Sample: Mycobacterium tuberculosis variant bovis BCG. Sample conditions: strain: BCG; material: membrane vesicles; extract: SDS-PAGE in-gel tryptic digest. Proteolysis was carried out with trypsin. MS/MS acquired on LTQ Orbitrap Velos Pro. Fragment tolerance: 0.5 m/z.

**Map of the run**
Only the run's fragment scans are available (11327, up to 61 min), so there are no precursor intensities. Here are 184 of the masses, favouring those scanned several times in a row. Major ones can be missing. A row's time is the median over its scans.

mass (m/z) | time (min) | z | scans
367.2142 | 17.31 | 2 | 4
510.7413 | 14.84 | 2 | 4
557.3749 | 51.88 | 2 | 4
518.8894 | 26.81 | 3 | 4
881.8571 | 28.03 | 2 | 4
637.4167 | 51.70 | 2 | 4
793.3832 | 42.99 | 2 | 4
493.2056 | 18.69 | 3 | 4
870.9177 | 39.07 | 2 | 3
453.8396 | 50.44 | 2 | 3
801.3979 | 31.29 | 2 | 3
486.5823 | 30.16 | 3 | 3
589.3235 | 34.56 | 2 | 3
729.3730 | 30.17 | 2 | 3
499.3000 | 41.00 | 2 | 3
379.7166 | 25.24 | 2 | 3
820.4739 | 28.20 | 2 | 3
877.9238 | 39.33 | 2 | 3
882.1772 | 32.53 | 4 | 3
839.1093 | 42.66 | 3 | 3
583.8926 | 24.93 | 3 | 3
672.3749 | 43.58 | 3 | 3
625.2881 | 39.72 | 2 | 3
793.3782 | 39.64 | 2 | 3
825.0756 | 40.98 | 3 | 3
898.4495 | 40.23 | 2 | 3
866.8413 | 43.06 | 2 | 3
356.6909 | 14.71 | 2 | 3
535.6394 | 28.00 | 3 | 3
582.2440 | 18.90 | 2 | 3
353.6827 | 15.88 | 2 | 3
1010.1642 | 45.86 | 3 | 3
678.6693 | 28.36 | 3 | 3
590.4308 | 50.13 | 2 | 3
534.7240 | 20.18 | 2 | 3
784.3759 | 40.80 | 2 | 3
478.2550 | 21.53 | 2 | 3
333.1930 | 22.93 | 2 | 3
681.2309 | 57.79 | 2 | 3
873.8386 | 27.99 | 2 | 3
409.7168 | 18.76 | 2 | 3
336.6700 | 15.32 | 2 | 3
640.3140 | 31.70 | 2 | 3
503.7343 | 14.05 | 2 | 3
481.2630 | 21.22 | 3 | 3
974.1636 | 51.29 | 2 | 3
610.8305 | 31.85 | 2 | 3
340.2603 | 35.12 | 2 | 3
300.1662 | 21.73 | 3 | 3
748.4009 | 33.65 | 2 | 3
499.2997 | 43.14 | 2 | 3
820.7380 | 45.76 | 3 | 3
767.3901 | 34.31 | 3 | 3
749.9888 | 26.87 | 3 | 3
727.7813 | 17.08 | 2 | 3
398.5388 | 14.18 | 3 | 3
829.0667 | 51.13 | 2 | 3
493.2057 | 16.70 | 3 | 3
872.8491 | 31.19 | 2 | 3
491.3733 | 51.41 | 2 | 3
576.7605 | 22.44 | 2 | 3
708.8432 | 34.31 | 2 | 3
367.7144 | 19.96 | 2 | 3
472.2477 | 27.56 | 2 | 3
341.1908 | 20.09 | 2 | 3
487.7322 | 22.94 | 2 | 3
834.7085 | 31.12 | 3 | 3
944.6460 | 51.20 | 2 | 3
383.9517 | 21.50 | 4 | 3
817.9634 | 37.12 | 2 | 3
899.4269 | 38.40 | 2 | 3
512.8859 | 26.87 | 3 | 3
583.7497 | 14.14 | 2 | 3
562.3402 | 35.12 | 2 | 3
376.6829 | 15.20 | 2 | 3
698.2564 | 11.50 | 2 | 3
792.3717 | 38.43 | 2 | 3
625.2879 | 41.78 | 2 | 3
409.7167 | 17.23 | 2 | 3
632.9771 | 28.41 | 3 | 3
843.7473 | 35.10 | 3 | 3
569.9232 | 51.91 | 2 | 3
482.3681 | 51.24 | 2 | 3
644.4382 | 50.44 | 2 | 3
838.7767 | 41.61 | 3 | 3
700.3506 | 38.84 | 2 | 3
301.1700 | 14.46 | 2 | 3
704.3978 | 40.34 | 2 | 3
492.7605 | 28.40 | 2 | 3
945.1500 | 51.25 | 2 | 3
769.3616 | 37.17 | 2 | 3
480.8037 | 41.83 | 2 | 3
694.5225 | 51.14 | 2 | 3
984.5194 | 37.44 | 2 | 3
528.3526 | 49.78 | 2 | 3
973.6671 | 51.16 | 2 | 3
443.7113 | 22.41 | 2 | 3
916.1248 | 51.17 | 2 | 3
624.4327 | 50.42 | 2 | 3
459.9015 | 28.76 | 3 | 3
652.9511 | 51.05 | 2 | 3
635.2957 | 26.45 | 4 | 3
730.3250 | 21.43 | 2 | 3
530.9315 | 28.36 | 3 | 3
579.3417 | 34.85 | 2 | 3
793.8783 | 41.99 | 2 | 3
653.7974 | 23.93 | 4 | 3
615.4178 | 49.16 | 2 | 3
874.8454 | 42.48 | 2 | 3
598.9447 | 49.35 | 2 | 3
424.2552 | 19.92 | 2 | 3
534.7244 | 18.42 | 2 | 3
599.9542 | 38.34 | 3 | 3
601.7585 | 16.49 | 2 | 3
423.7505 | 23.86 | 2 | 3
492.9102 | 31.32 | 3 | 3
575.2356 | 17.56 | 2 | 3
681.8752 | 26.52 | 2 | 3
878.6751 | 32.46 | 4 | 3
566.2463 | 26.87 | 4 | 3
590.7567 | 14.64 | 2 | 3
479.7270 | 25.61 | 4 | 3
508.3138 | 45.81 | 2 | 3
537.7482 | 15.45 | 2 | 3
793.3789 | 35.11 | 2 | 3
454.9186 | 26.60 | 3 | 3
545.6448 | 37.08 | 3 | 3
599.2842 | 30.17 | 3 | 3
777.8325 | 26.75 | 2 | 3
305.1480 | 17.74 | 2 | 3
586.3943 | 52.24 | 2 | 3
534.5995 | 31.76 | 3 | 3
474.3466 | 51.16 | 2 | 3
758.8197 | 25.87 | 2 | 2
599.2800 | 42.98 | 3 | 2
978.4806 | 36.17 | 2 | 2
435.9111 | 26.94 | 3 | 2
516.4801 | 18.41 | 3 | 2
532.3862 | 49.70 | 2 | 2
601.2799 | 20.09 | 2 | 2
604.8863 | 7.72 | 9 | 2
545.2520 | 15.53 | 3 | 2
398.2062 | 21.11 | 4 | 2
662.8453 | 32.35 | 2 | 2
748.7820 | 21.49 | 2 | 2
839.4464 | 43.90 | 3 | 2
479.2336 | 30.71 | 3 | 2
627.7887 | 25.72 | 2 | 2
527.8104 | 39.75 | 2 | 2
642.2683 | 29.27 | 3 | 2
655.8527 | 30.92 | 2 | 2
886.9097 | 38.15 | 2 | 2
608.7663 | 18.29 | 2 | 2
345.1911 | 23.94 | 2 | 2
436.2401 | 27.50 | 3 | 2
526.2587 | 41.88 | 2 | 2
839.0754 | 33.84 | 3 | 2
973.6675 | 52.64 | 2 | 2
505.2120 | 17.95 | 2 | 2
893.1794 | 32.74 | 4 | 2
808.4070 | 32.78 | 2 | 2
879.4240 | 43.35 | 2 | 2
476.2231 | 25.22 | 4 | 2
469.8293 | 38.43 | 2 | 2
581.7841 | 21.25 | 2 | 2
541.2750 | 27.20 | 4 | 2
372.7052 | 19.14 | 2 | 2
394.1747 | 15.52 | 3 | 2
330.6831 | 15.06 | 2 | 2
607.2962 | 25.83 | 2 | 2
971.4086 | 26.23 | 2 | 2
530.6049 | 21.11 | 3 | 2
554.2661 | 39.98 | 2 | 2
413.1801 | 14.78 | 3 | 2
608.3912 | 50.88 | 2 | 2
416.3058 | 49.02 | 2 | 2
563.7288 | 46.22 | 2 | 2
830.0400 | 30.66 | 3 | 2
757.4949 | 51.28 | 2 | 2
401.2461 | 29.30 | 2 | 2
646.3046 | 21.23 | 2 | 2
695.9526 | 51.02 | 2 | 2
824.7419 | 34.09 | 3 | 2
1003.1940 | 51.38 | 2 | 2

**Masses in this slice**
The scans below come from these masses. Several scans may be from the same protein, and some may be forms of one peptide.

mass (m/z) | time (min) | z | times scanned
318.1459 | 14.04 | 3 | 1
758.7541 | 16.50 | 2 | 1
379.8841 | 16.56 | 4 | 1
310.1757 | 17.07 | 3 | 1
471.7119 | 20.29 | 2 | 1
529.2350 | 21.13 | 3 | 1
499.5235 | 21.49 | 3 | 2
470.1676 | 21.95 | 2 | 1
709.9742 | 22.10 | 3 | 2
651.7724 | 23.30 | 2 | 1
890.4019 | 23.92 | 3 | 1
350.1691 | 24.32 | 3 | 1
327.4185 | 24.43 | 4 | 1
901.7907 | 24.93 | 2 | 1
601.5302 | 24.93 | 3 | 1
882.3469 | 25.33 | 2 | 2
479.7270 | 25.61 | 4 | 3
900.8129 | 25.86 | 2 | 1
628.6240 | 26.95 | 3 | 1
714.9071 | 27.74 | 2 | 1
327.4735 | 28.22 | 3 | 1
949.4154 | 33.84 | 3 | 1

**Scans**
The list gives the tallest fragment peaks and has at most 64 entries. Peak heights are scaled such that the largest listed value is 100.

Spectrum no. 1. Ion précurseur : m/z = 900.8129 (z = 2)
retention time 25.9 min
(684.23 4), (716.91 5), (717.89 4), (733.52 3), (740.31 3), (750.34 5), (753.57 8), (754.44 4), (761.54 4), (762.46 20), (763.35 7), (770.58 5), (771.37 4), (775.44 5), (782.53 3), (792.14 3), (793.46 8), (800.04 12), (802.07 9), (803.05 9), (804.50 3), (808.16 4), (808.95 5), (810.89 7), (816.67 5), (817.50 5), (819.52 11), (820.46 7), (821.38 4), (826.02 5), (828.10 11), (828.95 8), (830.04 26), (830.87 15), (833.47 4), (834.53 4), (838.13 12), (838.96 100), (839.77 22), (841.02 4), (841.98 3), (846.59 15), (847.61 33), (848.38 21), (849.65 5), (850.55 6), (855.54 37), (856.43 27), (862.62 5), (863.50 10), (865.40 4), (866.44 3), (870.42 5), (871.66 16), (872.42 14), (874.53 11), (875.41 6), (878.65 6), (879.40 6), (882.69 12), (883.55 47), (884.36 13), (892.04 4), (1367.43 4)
What it could be:
#1 YNGVFQEC(+57.02)C(+57.02)QAEDK with an iron(III) ion in place of three protons (+52.911 Da); the site is not settled, uncertain, 40%
Annotated peaks:
762.46	y12^2+
819.52	y13^2+
750.34	y6
1367.43	y10

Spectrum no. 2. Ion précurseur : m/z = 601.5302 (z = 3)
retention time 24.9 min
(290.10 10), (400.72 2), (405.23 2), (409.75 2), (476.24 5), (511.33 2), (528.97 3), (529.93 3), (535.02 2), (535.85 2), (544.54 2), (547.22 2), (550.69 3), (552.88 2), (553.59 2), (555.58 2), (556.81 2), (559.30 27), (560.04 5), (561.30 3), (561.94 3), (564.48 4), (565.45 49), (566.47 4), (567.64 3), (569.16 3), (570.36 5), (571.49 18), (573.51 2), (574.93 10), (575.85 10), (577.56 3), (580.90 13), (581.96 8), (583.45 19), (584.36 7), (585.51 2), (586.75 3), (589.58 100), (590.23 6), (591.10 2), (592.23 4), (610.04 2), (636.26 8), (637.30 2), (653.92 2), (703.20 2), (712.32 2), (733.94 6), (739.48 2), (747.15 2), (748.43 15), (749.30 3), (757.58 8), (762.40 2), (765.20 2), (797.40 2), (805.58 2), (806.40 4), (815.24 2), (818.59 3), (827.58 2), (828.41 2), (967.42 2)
What it could be:
#1 EC(+57.02)C(+57.02)HGDLLEC(+57.02)ADDR + an iron(III) ion in place of three protons (+52.911 Da) (site open), probable, 90%
Annotated peaks:
571.49	y9-H2O^2+
748.43	b12-H2O^2+ or y12-H2O^2+
290.10	y2 or b2
636.26	y5
476.24	y4
569.16	b4-H2O
765.20	y6
637.30	y5 isotope

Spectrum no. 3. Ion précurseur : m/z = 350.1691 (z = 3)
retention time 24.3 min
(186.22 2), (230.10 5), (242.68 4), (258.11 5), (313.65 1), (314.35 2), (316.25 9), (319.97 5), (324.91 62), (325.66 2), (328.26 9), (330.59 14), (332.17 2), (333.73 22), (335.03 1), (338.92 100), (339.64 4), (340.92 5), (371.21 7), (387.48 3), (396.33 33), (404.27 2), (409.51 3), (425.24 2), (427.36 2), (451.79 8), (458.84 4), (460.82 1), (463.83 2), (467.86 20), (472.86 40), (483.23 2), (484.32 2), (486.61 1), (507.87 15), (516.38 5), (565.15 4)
What it could be:
#1 NE(+14.02)C(+57.02)FLSHK, probable, 90%
Annotated peaks:
396.33	y6^2+
467.86	y7^2+
330.59	b5-H2O^2+
316.25	y5^2+
451.79	b7^2+
371.21	y3
258.11	b2
230.10	a2
339.64	b5^2+
242.68	y4^2+
565.15	b4
484.32	y4

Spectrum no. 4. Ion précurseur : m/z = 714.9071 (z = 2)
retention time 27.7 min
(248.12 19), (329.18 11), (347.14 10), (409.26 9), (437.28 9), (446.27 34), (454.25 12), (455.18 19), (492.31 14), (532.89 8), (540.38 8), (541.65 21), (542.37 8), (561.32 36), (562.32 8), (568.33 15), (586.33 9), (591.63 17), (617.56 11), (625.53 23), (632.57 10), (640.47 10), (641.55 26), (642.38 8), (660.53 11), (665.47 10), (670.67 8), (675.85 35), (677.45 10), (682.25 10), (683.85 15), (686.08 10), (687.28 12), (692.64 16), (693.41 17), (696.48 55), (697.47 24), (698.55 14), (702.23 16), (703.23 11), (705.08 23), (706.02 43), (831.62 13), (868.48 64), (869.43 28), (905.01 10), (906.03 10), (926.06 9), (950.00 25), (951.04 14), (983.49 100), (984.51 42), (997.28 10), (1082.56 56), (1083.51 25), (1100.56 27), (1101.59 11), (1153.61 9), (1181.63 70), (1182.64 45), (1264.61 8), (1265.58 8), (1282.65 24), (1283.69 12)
What it could be:
#1 ATRPLTIDDVVTK, secure, 99%
Annotated peaks:
983.49	b9
1181.63	b11
868.48	b8
1082.56	b10
1182.64	b11 isotope
706.02	precursor-H2O^2+
984.51	b9 isotope
561.32	y5
446.27	y4
869.43	b8 isotope
1100.56	y10
1083.51	b10 isotope
1282.65	b12
248.12	y2
1283.69	b12 isotope
1101.59	y10 isotope
329.18	b3
640.47	b6
347.14	y3
1153.61	a11
409.26	b4-NH3
562.32	y5 isotope
1264.61	b12-H2O
1265.58	b12-H2O isotope
532.89	b10-H2O^2+

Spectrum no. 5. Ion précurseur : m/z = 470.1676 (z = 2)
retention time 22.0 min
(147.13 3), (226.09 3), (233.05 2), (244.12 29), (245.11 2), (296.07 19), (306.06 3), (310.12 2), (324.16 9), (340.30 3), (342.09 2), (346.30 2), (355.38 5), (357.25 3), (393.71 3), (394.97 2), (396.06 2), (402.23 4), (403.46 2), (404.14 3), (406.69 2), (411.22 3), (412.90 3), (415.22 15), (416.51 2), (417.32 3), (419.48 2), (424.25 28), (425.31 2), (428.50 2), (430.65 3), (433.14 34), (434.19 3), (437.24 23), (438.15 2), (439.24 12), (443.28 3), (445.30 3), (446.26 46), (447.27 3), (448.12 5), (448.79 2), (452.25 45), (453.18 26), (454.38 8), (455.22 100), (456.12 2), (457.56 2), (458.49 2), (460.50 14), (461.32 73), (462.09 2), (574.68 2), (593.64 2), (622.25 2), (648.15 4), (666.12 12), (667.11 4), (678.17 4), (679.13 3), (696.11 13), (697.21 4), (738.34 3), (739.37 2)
What it could be:
#1 DDSPDLPK plus an iron(III) ion in place of three protons (+52.911 Da), site not determined, probable, 90%
Annotated peaks:
461.32	precursor-H2O^2+
244.12	y2
415.22	b4
696.11	b6
697.21	b6 isotope
678.17	b6-H2O
147.13	y1
357.25	y3
226.09	y2-H2O

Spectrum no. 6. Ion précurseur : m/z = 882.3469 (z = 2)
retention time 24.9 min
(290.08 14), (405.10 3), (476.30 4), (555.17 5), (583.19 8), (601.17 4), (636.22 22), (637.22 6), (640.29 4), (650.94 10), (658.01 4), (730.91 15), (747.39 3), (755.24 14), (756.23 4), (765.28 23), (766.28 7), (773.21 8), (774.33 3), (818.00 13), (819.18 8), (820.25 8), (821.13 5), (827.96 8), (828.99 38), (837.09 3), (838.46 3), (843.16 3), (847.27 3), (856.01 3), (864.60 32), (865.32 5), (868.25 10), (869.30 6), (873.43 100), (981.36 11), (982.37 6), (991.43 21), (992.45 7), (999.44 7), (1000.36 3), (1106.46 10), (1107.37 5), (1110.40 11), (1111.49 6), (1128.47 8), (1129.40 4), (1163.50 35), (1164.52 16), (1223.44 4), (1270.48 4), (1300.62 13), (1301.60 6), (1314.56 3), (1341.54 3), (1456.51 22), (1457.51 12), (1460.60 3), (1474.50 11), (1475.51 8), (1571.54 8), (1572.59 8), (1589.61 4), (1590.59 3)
Relative to scan 2, the neutral mass is about 38.89 Da lighter. The peaks in common include scan 2's y4, y5 and y6.
What it could be:
#1 EC(+57.02)C(+71.04)HGDLLEC(+57.02)ADDR, probable, 90%
Annotated peaks:
873.43	precursor-H2O^2+
1163.50	y10
765.28	y6
636.22	y5
1456.51	b12-H2O
991.43	y8
1164.52	y10 isotope
755.24	b6-H2O
290.08	b2 or y2
1300.62	y11
818.00	y13^2+
981.36	b8-H2O
1474.50	b12 or y12
1110.40	b9-H2O
1106.46	y9
868.25	b7-H2O
650.94	y11^2+
773.21	b6
1571.54	b13-H2O
1128.47	b9
583.19	b4-H2O
1572.59	b13-H2O isotope
999.44	b8
992.45	y8 isotope
766.28	y6 isotope
1301.60	y11 isotope
1111.49	b9-H2O isotope
637.22	y5 isotope
1107.37	y9 isotope
601.17	b4
1589.61	b13
1129.40	b9 isotope
476.30	y4
1270.48	b10-H2O
640.29	b5-H2O
1590.59	b13 isotope
747.39	y6-H2O
1341.54	b11-H2O
1000.36	b8 isotope
774.33	b6 isotope
405.10	y3

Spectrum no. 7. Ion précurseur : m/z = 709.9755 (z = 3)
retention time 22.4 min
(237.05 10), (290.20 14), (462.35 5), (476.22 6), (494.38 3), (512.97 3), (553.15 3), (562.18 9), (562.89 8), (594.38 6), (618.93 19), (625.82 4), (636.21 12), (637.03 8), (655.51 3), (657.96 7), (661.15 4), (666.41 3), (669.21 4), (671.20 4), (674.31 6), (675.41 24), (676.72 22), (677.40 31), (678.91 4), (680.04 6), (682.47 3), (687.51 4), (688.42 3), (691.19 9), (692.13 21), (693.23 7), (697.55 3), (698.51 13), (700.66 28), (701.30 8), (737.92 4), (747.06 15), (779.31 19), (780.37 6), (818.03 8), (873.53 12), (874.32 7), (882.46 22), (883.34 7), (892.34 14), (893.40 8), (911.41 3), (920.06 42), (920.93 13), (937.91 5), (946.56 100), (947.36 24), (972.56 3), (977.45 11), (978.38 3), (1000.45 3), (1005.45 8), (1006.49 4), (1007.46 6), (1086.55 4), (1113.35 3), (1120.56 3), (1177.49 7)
What it could be:
#1 VHKEC(+57.02)C(+57.02)HGDLLE(+14.02)C(+57.02)ADDR, probable, 90%
Annotated peaks:
946.56	y15^2+
920.06	b15^2+
677.40	y16^3+
675.41	b11^2+
882.46	y14^2+
618.93	b10^2+
779.31	y6
747.06	b12^2+
290.20	y2
892.34	y7
636.21	y5
873.53	y14-H2O^2+
977.45	b16^2+
237.05	b2
562.18	b9^2+
893.40	y7 isotope
1005.45	y8
657.96	y11^2+
1177.49	y10
780.37	y6 isotope
1006.49	y8 isotope
1120.56	y9

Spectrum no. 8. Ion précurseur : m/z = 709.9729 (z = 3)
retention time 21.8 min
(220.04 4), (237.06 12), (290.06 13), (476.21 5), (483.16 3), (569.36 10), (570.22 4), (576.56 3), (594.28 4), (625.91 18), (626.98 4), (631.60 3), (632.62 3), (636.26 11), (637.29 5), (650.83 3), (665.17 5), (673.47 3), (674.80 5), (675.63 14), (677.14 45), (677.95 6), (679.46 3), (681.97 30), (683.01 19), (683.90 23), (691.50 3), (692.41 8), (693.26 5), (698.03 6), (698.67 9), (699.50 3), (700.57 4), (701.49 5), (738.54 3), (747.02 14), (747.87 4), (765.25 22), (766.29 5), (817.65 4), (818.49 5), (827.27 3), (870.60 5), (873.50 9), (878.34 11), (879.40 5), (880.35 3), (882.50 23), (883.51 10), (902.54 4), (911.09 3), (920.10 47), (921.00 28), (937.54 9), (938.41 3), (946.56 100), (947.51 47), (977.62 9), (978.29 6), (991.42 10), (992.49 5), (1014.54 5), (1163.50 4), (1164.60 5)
Compared with scan 6, this peptide measures about 364.22 Da heavier. Recurring here: that scan's y5, y6, y8, y10 and y11^2+.
What it could be:
#1 VHKEC(+57.02)C(+71.04)HGDLLEC(+57.02)ADDR, favoured, 75%
Annotated peaks:
946.56	y15^2+
920.10	b15^2+
677.14	y16^3+
681.97	b11^2+
882.50	y14^2+
765.25	y6
625.91	b10^2+
747.02	b12^2+
290.06	y2
237.06	b2
878.34	y7
636.26	y5
569.36	b9^2+
991.42	y8
937.54	y15-H2O^2+
977.62	b16^2+
873.50	y14-H2O^2+
879.40	y7 isotope
766.29	y6 isotope
992.49	y8 isotope
1163.50	y10
650.83	y11^2+
483.16	b7^2+

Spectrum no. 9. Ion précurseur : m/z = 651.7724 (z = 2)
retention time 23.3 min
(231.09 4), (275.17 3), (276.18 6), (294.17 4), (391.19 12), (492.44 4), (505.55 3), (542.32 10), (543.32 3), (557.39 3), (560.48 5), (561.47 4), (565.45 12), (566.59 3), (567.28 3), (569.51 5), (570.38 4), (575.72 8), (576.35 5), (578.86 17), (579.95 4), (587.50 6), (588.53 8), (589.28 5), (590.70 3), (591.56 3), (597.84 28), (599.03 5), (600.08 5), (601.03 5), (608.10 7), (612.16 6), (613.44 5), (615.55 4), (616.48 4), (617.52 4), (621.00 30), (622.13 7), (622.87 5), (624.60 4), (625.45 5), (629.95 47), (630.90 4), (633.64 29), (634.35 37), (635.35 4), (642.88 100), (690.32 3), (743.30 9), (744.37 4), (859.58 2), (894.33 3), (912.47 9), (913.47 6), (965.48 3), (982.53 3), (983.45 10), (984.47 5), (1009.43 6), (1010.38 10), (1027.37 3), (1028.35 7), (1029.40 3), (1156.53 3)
What it could be:
#1 FKDLGEEHFK plus an iron(III) ion in place of three protons (+52.911 Da), site not determined, probable, 90%
Annotated peaks:
642.88	precursor-H2O^2+
391.19	b3
1010.38	y8-NH3
912.47	y7
913.47	y7 isotope
613.44	y4
294.17	y2
1027.37	y8
894.33	y7-H2O
690.32	b6
1156.53	b9

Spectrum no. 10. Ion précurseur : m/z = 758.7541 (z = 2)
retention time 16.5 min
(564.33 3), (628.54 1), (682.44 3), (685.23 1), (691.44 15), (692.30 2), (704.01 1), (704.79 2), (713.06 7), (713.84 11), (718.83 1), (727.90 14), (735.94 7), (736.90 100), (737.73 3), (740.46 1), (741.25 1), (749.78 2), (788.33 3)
What it could be:
#1 TC(+57.02)VADESHAGC(+57.02)EK + an iron(III) ion in place of three protons (+52.911 Da) (site open), uncertain, 40%
Annotated peaks:
788.33	y7
564.33	y5

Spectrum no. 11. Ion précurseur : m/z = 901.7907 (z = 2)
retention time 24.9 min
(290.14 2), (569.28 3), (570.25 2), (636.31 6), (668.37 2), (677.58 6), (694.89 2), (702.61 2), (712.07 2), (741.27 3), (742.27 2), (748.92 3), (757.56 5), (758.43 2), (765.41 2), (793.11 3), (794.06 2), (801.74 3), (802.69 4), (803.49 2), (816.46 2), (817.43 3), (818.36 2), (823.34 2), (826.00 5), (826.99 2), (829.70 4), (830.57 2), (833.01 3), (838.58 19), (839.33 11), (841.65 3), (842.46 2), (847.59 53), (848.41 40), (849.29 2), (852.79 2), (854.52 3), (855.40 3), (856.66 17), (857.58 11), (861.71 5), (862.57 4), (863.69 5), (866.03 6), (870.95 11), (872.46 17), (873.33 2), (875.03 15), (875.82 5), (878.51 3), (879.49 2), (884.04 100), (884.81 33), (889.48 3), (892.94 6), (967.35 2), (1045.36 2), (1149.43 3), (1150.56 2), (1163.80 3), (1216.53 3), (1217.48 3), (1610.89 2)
What it could be:
#1 EC(+57.02)C(+57.02)HGDLLEC(+57.02)ADDR with an iron(III) ion in place of three protons (+52.911 Da); the site is not settled, uncertain, 40%
Annotated peaks:
872.46	b7
892.94	precursor-H2O^2+
636.31	y5
1149.43	b9-H2O
569.28	b4-H2O
741.27	b6-H2O
1216.53	y10
967.35	b8-H2O
1150.56	b9-H2O isotope
873.33	b7 isotope

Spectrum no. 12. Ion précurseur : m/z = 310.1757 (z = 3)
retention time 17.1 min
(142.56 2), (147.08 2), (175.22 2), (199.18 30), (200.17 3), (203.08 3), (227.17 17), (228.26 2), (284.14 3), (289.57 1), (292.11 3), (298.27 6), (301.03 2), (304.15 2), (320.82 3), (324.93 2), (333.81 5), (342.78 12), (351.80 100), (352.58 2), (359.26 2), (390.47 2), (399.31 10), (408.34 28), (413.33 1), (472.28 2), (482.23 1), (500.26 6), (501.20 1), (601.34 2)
What it could be:
#1 LITTTDHK, secure, 99%
Annotated peaks:
351.80	y6^2+
199.18	a2
408.34	y7^2+
227.17	b2
342.78	y6-H2O^2+
399.31	y3 or y7-H2O^2+
500.26	y4
284.14	y2
292.11	y5-H2O^2+
301.03	y5^2+
601.34	y5
501.20	y4 isotope

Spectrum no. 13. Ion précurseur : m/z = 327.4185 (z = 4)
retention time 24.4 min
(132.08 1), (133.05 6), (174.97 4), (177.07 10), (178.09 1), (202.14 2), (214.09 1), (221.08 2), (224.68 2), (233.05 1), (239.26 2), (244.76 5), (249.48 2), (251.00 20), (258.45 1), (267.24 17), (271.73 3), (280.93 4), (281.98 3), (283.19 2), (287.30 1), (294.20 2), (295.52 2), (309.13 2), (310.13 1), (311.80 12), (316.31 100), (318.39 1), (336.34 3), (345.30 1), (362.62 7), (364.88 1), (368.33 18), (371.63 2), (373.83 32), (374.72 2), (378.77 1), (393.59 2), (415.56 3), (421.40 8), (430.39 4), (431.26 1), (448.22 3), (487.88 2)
What it could be:
#1 (+57.02)-FKDLGEEHFK, favoured, 75%
#2 FK(+57.02)DLGEEHFK, outside chance, 10%
Annotated peaks (top candidate):
316.31	b2-NH3
373.83	y6^2+
368.33	y9^3+
177.07	a1
421.40	y7-H2O^2+
448.22	b3

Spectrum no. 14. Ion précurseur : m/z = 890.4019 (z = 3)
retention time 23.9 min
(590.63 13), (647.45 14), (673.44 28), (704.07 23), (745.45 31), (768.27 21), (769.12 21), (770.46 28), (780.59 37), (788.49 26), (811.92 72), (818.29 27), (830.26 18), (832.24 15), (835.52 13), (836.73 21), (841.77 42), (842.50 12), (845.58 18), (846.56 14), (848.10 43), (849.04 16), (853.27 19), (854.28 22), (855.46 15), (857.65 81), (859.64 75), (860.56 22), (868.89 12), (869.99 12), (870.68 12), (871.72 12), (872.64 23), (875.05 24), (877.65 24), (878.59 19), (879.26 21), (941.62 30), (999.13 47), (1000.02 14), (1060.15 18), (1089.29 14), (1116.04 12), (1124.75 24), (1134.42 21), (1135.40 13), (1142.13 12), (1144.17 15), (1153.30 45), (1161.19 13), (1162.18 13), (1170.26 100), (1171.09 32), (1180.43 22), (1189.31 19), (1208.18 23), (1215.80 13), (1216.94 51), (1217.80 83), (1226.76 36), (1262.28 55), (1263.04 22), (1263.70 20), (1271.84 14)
What it could be:
#1 VHKEC(+57.02)C(+57.02)H(+57.02)GDLLEC(+57.02)ADDRADLAK, outside chance, 15%
#2 VHK(+57.02)EC(+57.02)C(+57.02)HGDLLEC(+57.02)ADDRADLAK, outside chance, 15%
#3 VHKE(+57.02)C(+57.02)C(+57.02)HGDLLEC(+57.02)ADDRADLAK, outside chance, 15%
#4 VHKEC(+57.02)C(+57.02)HGD(+57.02)LLEC(+57.02)ADDRADLAK, outside chance, 15%
Annotated peaks (top candidate):
1170.26	b19^2+
857.65	y21^3+
811.92	y20^3+
1262.28	b21^2+
1216.94	y20^2+
999.13	b16^2+
1153.30	y19^2+
841.77	b21^3+
780.59	b19^3+
1226.76	b20^2+
745.45	y13^2+
941.62	b15^2+
770.46	y7-H2O
673.44	y6
788.49	y7
704.07	b11^2+
1180.43	b9
768.27	b12^2+
1134.42	y10
1263.70	y11
647.45	b10^2+
1135.40	y10 isotope

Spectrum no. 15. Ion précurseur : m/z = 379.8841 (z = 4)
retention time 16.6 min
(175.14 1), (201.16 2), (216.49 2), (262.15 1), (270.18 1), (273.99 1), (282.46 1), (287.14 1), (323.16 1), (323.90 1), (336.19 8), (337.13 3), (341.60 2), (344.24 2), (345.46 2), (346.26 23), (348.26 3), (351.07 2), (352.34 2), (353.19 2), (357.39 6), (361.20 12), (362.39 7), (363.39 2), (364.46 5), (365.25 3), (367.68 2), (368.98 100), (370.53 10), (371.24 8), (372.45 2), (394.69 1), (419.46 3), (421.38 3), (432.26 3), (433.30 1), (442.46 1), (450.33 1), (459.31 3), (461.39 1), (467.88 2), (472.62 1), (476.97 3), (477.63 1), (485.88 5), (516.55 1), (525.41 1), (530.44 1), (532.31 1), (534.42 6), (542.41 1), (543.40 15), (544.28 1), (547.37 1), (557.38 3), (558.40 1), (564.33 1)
What it could be: unassigned

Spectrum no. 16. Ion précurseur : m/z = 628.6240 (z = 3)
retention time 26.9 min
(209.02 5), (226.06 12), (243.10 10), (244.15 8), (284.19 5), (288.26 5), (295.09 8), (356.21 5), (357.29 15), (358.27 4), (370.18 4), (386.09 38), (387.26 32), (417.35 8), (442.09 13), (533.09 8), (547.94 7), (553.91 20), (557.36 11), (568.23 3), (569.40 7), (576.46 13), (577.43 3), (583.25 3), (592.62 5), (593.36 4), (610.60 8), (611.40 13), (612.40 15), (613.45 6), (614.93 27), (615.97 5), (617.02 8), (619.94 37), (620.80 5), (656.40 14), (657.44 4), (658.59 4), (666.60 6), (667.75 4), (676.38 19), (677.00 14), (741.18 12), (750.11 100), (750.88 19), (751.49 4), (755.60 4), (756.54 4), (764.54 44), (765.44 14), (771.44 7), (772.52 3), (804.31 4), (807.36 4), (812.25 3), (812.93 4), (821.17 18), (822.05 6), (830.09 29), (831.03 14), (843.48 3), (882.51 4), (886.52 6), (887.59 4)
What it could be:
#1 NE(-18.01)C(+57.02)FLSHKDDSPDLPK, probable, 90%
Annotated peaks:
750.11	y13^2+
764.54	b13^2+
386.09	b3
619.94	y11^2+
830.09	y14^2+
614.93	b10^2+
553.91	y14^3+
676.38	y12^2+
821.17	b14^2+ or y14-H2O^2+
357.29	y3
656.40	y6
576.46	y10^2+
226.06	b2
557.36	b9^2+
533.09	b4
771.44	y7
569.40	y5
886.52	y8
209.02	b2-NH3
657.44	y6 isotope
887.59	y8 isotope
358.27	y3 isotope
772.52	y7 isotope

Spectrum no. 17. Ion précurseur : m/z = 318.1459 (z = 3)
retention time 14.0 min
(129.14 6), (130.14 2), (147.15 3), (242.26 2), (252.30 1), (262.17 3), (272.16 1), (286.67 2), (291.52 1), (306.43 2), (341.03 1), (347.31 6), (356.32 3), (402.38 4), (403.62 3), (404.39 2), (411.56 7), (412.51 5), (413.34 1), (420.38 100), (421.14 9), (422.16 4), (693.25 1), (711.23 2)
What it could be:
#1 LKEC(+57.02)C(+57.02)DK, secure, 99%
Annotated peaks:
420.38	y6^2+
129.14	y1-H2O
347.31	y5-H2O^2+
356.32	y5^2+
262.17	y2
147.15	y1
242.26	b2
711.23	y5

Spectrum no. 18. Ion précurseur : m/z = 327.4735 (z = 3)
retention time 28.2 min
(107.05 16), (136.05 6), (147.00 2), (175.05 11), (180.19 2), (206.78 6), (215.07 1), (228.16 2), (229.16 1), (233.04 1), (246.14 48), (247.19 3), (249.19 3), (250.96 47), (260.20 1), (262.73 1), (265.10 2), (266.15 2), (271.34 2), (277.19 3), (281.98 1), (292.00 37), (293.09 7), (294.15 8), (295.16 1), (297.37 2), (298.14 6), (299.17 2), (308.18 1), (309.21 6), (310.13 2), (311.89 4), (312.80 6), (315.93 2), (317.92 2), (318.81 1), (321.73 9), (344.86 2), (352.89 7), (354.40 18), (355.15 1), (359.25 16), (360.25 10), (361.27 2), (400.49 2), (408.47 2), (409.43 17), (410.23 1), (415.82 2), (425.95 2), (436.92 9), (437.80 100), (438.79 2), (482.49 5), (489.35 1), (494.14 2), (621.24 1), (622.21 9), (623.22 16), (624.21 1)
What it could be:
#1 YLYEIAR and an iron(III) ion in place of three protons (+52.911 Da), position not fixed by the fragments, probable, 90%
Annotated peaks:
246.14	y2
409.43	y6^2+
359.25	y3
175.05	y1
321.73	precursor-H2O^3+
622.21	b4
352.89	y5^2+
249.19	a2
277.19	b2

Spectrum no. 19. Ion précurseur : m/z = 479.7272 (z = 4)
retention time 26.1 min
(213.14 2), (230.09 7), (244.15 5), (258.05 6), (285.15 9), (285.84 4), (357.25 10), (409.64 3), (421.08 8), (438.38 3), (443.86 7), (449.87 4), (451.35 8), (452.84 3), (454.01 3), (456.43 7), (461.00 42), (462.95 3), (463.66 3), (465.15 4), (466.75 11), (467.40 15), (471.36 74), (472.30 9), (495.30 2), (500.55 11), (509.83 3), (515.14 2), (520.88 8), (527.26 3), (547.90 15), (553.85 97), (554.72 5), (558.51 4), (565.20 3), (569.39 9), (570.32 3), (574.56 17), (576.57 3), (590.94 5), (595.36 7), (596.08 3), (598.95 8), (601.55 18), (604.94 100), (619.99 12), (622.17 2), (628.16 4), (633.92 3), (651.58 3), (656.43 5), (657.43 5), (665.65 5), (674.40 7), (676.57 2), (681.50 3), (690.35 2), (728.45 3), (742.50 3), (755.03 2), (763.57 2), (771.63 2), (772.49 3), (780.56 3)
Against scan 16, this peptide measures about 32.03 Da heavier. Recurring here: scan 16's y3, y5, y6, y11^2+ and y14^3+. Moved by the same mass: that scan's b2 to 258.05, b4 to 565.20.
What it could be:
#1 NE(+14.02)C(+57.02)FLSHKDDSPDLPK, probable, 85%
Annotated peaks:
553.85	y14^3+
601.55	y15^3+
619.99	y11^2+
500.55	y13^3+
357.25	y3
285.15	y5^2+
569.39	y5
451.35	y12^3+
230.09	a2
258.05	b2
656.43	y6
244.15	y2
565.20	b4
570.32	y5 isotope

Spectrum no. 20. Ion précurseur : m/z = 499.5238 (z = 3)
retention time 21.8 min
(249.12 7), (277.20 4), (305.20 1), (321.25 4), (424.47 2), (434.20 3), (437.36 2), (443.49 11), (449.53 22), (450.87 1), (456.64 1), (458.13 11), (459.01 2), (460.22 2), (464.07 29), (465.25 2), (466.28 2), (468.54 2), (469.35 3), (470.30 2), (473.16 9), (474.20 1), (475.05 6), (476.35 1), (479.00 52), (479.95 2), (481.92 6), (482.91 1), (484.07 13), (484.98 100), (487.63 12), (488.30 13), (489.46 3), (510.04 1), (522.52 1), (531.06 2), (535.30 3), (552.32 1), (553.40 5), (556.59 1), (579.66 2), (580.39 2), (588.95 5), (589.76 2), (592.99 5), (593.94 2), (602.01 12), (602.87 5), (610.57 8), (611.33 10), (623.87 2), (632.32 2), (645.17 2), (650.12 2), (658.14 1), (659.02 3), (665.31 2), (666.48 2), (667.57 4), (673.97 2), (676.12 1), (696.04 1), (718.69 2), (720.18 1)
What it could be: unassigned

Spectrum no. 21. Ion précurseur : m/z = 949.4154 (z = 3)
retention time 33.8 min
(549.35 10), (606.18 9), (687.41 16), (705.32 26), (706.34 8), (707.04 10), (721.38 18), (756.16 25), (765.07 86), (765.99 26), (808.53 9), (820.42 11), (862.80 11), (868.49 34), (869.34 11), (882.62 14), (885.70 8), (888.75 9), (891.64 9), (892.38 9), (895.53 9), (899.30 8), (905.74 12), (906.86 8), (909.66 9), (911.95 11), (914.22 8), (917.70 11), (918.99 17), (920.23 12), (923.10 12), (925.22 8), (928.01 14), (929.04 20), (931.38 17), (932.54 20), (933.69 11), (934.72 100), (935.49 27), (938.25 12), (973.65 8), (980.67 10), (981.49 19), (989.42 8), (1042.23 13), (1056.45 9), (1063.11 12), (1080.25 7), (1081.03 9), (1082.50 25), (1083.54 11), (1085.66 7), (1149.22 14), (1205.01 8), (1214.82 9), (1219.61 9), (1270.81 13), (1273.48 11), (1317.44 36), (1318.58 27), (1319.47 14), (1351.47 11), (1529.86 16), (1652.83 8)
What it could be:
#1 TC(+57.02)VADESHAGC(+57.02)EKS(-18.01)LHTLFGDELC(+57.02)K, favoured, 75%
#2 TC(+57.02)VADESHAGC(+57.02)E(-18.01)KSLHTLFGDELC(+57.02)K, outside chance, 10%
Annotated peaks (top candidate):
765.07	y13^2+
1317.44	b12
868.49	y7
1318.58	b12 isotope
1082.50	y9
981.49	y8
721.38	y6
1529.86	y13
1270.81	b23^2+
869.34	y7 isotope
1083.54	y9 isotope
549.35	y4
1219.61	y10
1205.01	b22-H2O^2+

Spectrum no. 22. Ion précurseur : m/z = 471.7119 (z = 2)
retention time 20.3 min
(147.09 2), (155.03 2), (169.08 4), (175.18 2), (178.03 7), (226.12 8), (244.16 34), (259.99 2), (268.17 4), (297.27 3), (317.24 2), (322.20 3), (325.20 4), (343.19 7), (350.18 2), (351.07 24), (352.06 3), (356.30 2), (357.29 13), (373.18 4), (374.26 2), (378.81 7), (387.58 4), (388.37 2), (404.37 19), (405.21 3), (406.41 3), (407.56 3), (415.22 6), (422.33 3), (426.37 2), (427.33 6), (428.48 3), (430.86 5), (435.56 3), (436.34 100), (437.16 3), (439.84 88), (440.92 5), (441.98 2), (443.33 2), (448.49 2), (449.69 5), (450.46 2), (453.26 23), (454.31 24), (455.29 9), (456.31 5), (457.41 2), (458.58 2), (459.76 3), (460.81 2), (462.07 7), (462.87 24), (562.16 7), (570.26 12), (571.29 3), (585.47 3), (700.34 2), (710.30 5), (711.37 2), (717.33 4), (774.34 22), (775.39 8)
What it could be:
#1 APGM(+15.99)TM(+15.99)FR, secure, 99%
Annotated peaks:
436.34	y7^2+
462.87	precursor-H2O^2+
774.34	y6
570.26	y4
226.12	b3
775.39	y6 isotope
373.18	b4
169.08	b2
717.33	y5
571.29	y4 isotope
322.20	y2
175.18	y1

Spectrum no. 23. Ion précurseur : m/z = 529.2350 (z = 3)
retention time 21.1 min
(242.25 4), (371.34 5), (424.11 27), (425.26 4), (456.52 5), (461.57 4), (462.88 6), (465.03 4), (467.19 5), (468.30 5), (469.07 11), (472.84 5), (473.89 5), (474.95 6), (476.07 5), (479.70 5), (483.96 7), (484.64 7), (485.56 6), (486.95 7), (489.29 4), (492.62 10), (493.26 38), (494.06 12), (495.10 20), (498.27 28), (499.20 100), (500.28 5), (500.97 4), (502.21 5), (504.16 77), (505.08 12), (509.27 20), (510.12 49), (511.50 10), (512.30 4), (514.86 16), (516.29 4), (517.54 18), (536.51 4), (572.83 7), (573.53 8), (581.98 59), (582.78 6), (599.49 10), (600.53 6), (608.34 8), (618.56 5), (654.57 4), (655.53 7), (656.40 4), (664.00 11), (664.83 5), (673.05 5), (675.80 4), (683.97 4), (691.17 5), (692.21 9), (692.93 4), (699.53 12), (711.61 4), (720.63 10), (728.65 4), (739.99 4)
What it could be:
#1 LKEC(+57.02)C(+57.02)DKPLLEK + an iron(III) ion in place of three protons (+52.911 Da) (site open), probable, 90%
Annotated peaks:
664.00	y10-H2O^2+
720.63	b11^2+
599.49	y5 or b9^2+
242.25	b2

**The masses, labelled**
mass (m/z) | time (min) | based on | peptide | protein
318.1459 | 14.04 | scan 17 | LKEC(+57.02)C(+57.02)DK | ALB of Bos taurus, a contaminant
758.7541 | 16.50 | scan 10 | TC(+57.02)VADESHAGC(+57.02)EK plus an iron(III) ion in place of three protons (+52.911 Da), site not determined (only a guess) | ALB of Bos taurus, a contaminant, if the peptide is right
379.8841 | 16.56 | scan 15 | unassigned | -
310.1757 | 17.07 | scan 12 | LITTTDHK | ctaD
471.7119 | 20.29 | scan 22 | APGM(+15.99)TM(+15.99)FR | ctaD
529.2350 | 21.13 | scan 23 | LKEC(+57.02)C(+57.02)DKPLLEK with an iron(III) ion in place of three protons (+52.911 Da); the site is not settled | ALB of Bos taurus, a contaminant
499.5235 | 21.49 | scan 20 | unassigned | -
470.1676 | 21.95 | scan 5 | DDSPDLPK with an iron(III) ion in place of three protons (+52.911 Da); the site is not settled | ALB of Bos taurus, a contaminant
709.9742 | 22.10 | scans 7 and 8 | VHKEC(+57.02)C(+57.02)HGDLLE(+14.02)C(+57.02)ADDR | ALB of Bos taurus, a contaminant
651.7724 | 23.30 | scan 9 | FKDLGEEHFK and an iron(III) ion in place of three protons (+52.911 Da), position not fixed by the fragments | ALB of Bos taurus, a contaminant
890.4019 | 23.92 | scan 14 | VHKEC(+57.02)C(+57.02)H(+57.02)GDLLEC(+57.02)ADDRADLAK (only a guess) | ALB of Bos taurus, a contaminant, if the peptide is right
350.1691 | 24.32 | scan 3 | NE(+14.02)C(+57.02)FLSHK | ALB of Bos taurus, a contaminant
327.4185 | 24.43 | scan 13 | (+57.02)-FKDLGEEHFK (site uncertain) | ALB of Bos taurus, a contaminant
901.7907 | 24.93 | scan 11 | EC(+57.02)C(+57.02)HGDLLEC(+57.02)ADDR + an iron(III) ion in place of three protons (+52.911 Da) (site open) (only a guess) | ALB of Bos taurus, a contaminant, if the peptide is right
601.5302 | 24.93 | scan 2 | EC(+57.02)C(+57.02)HGDLLEC(+57.02)ADDR and an iron(III) ion in place of three protons (+52.911 Da), position not fixed by the fragments | ALB of Bos taurus, a contaminant
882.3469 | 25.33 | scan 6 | EC(+57.02)C(+71.04)HGDLLEC(+57.02)ADDR | ALB of Bos taurus, a contaminant
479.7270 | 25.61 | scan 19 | NE(+14.02)C(+57.02)FLSHKDDSPDLPK | ALB of Bos taurus, a contaminant
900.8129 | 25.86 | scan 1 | YNGVFQEC(+57.02)C(+57.02)QAEDK plus an iron(III) ion in place of three protons (+52.911 Da), site not determined (only a guess) | ALB of Bos taurus, a contaminant, if the peptide is right
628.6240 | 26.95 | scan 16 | NE(-18.01)C(+57.02)FLSHKDDSPDLPK | ALB of Bos taurus, a contaminant
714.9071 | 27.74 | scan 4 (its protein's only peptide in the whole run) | ATRPLTIDDVVTK | Transmembrane protein (A0A2I7W5G2) (rests on one peptide)
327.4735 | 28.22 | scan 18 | YLYEIAR with an iron(III) ion in place of three protons (+52.911 Da); the site is not settled | ALB of Bos taurus, a contaminant
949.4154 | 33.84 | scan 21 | TC(+57.02)VADESHAGC(+57.02)EKS(-18.01)LHTLFGDELC(+57.02)K (site uncertain) | ALB of Bos taurus, a contaminant

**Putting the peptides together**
- Scans 2, 3, 5, 6, 7, 9, 13, 16, 17, 18, 19, 21 and 23: 10 peptides of Albumin (ALB, P02769, Bos taurus), a common contaminant. These scans cover residues 35-44, 76-100, 123-138, 161-167, 264-280 and 298-309 of its 607 residues. Scans 1, 8, 10, 11 and 14 may belong here too.
- Scans 12 and 22: 2 peptides of Probable cytochrome c oxidase subunit 1 (ctaD, P9WP71). These scans cover residues 31-38 and 198-205 of its 573 residues.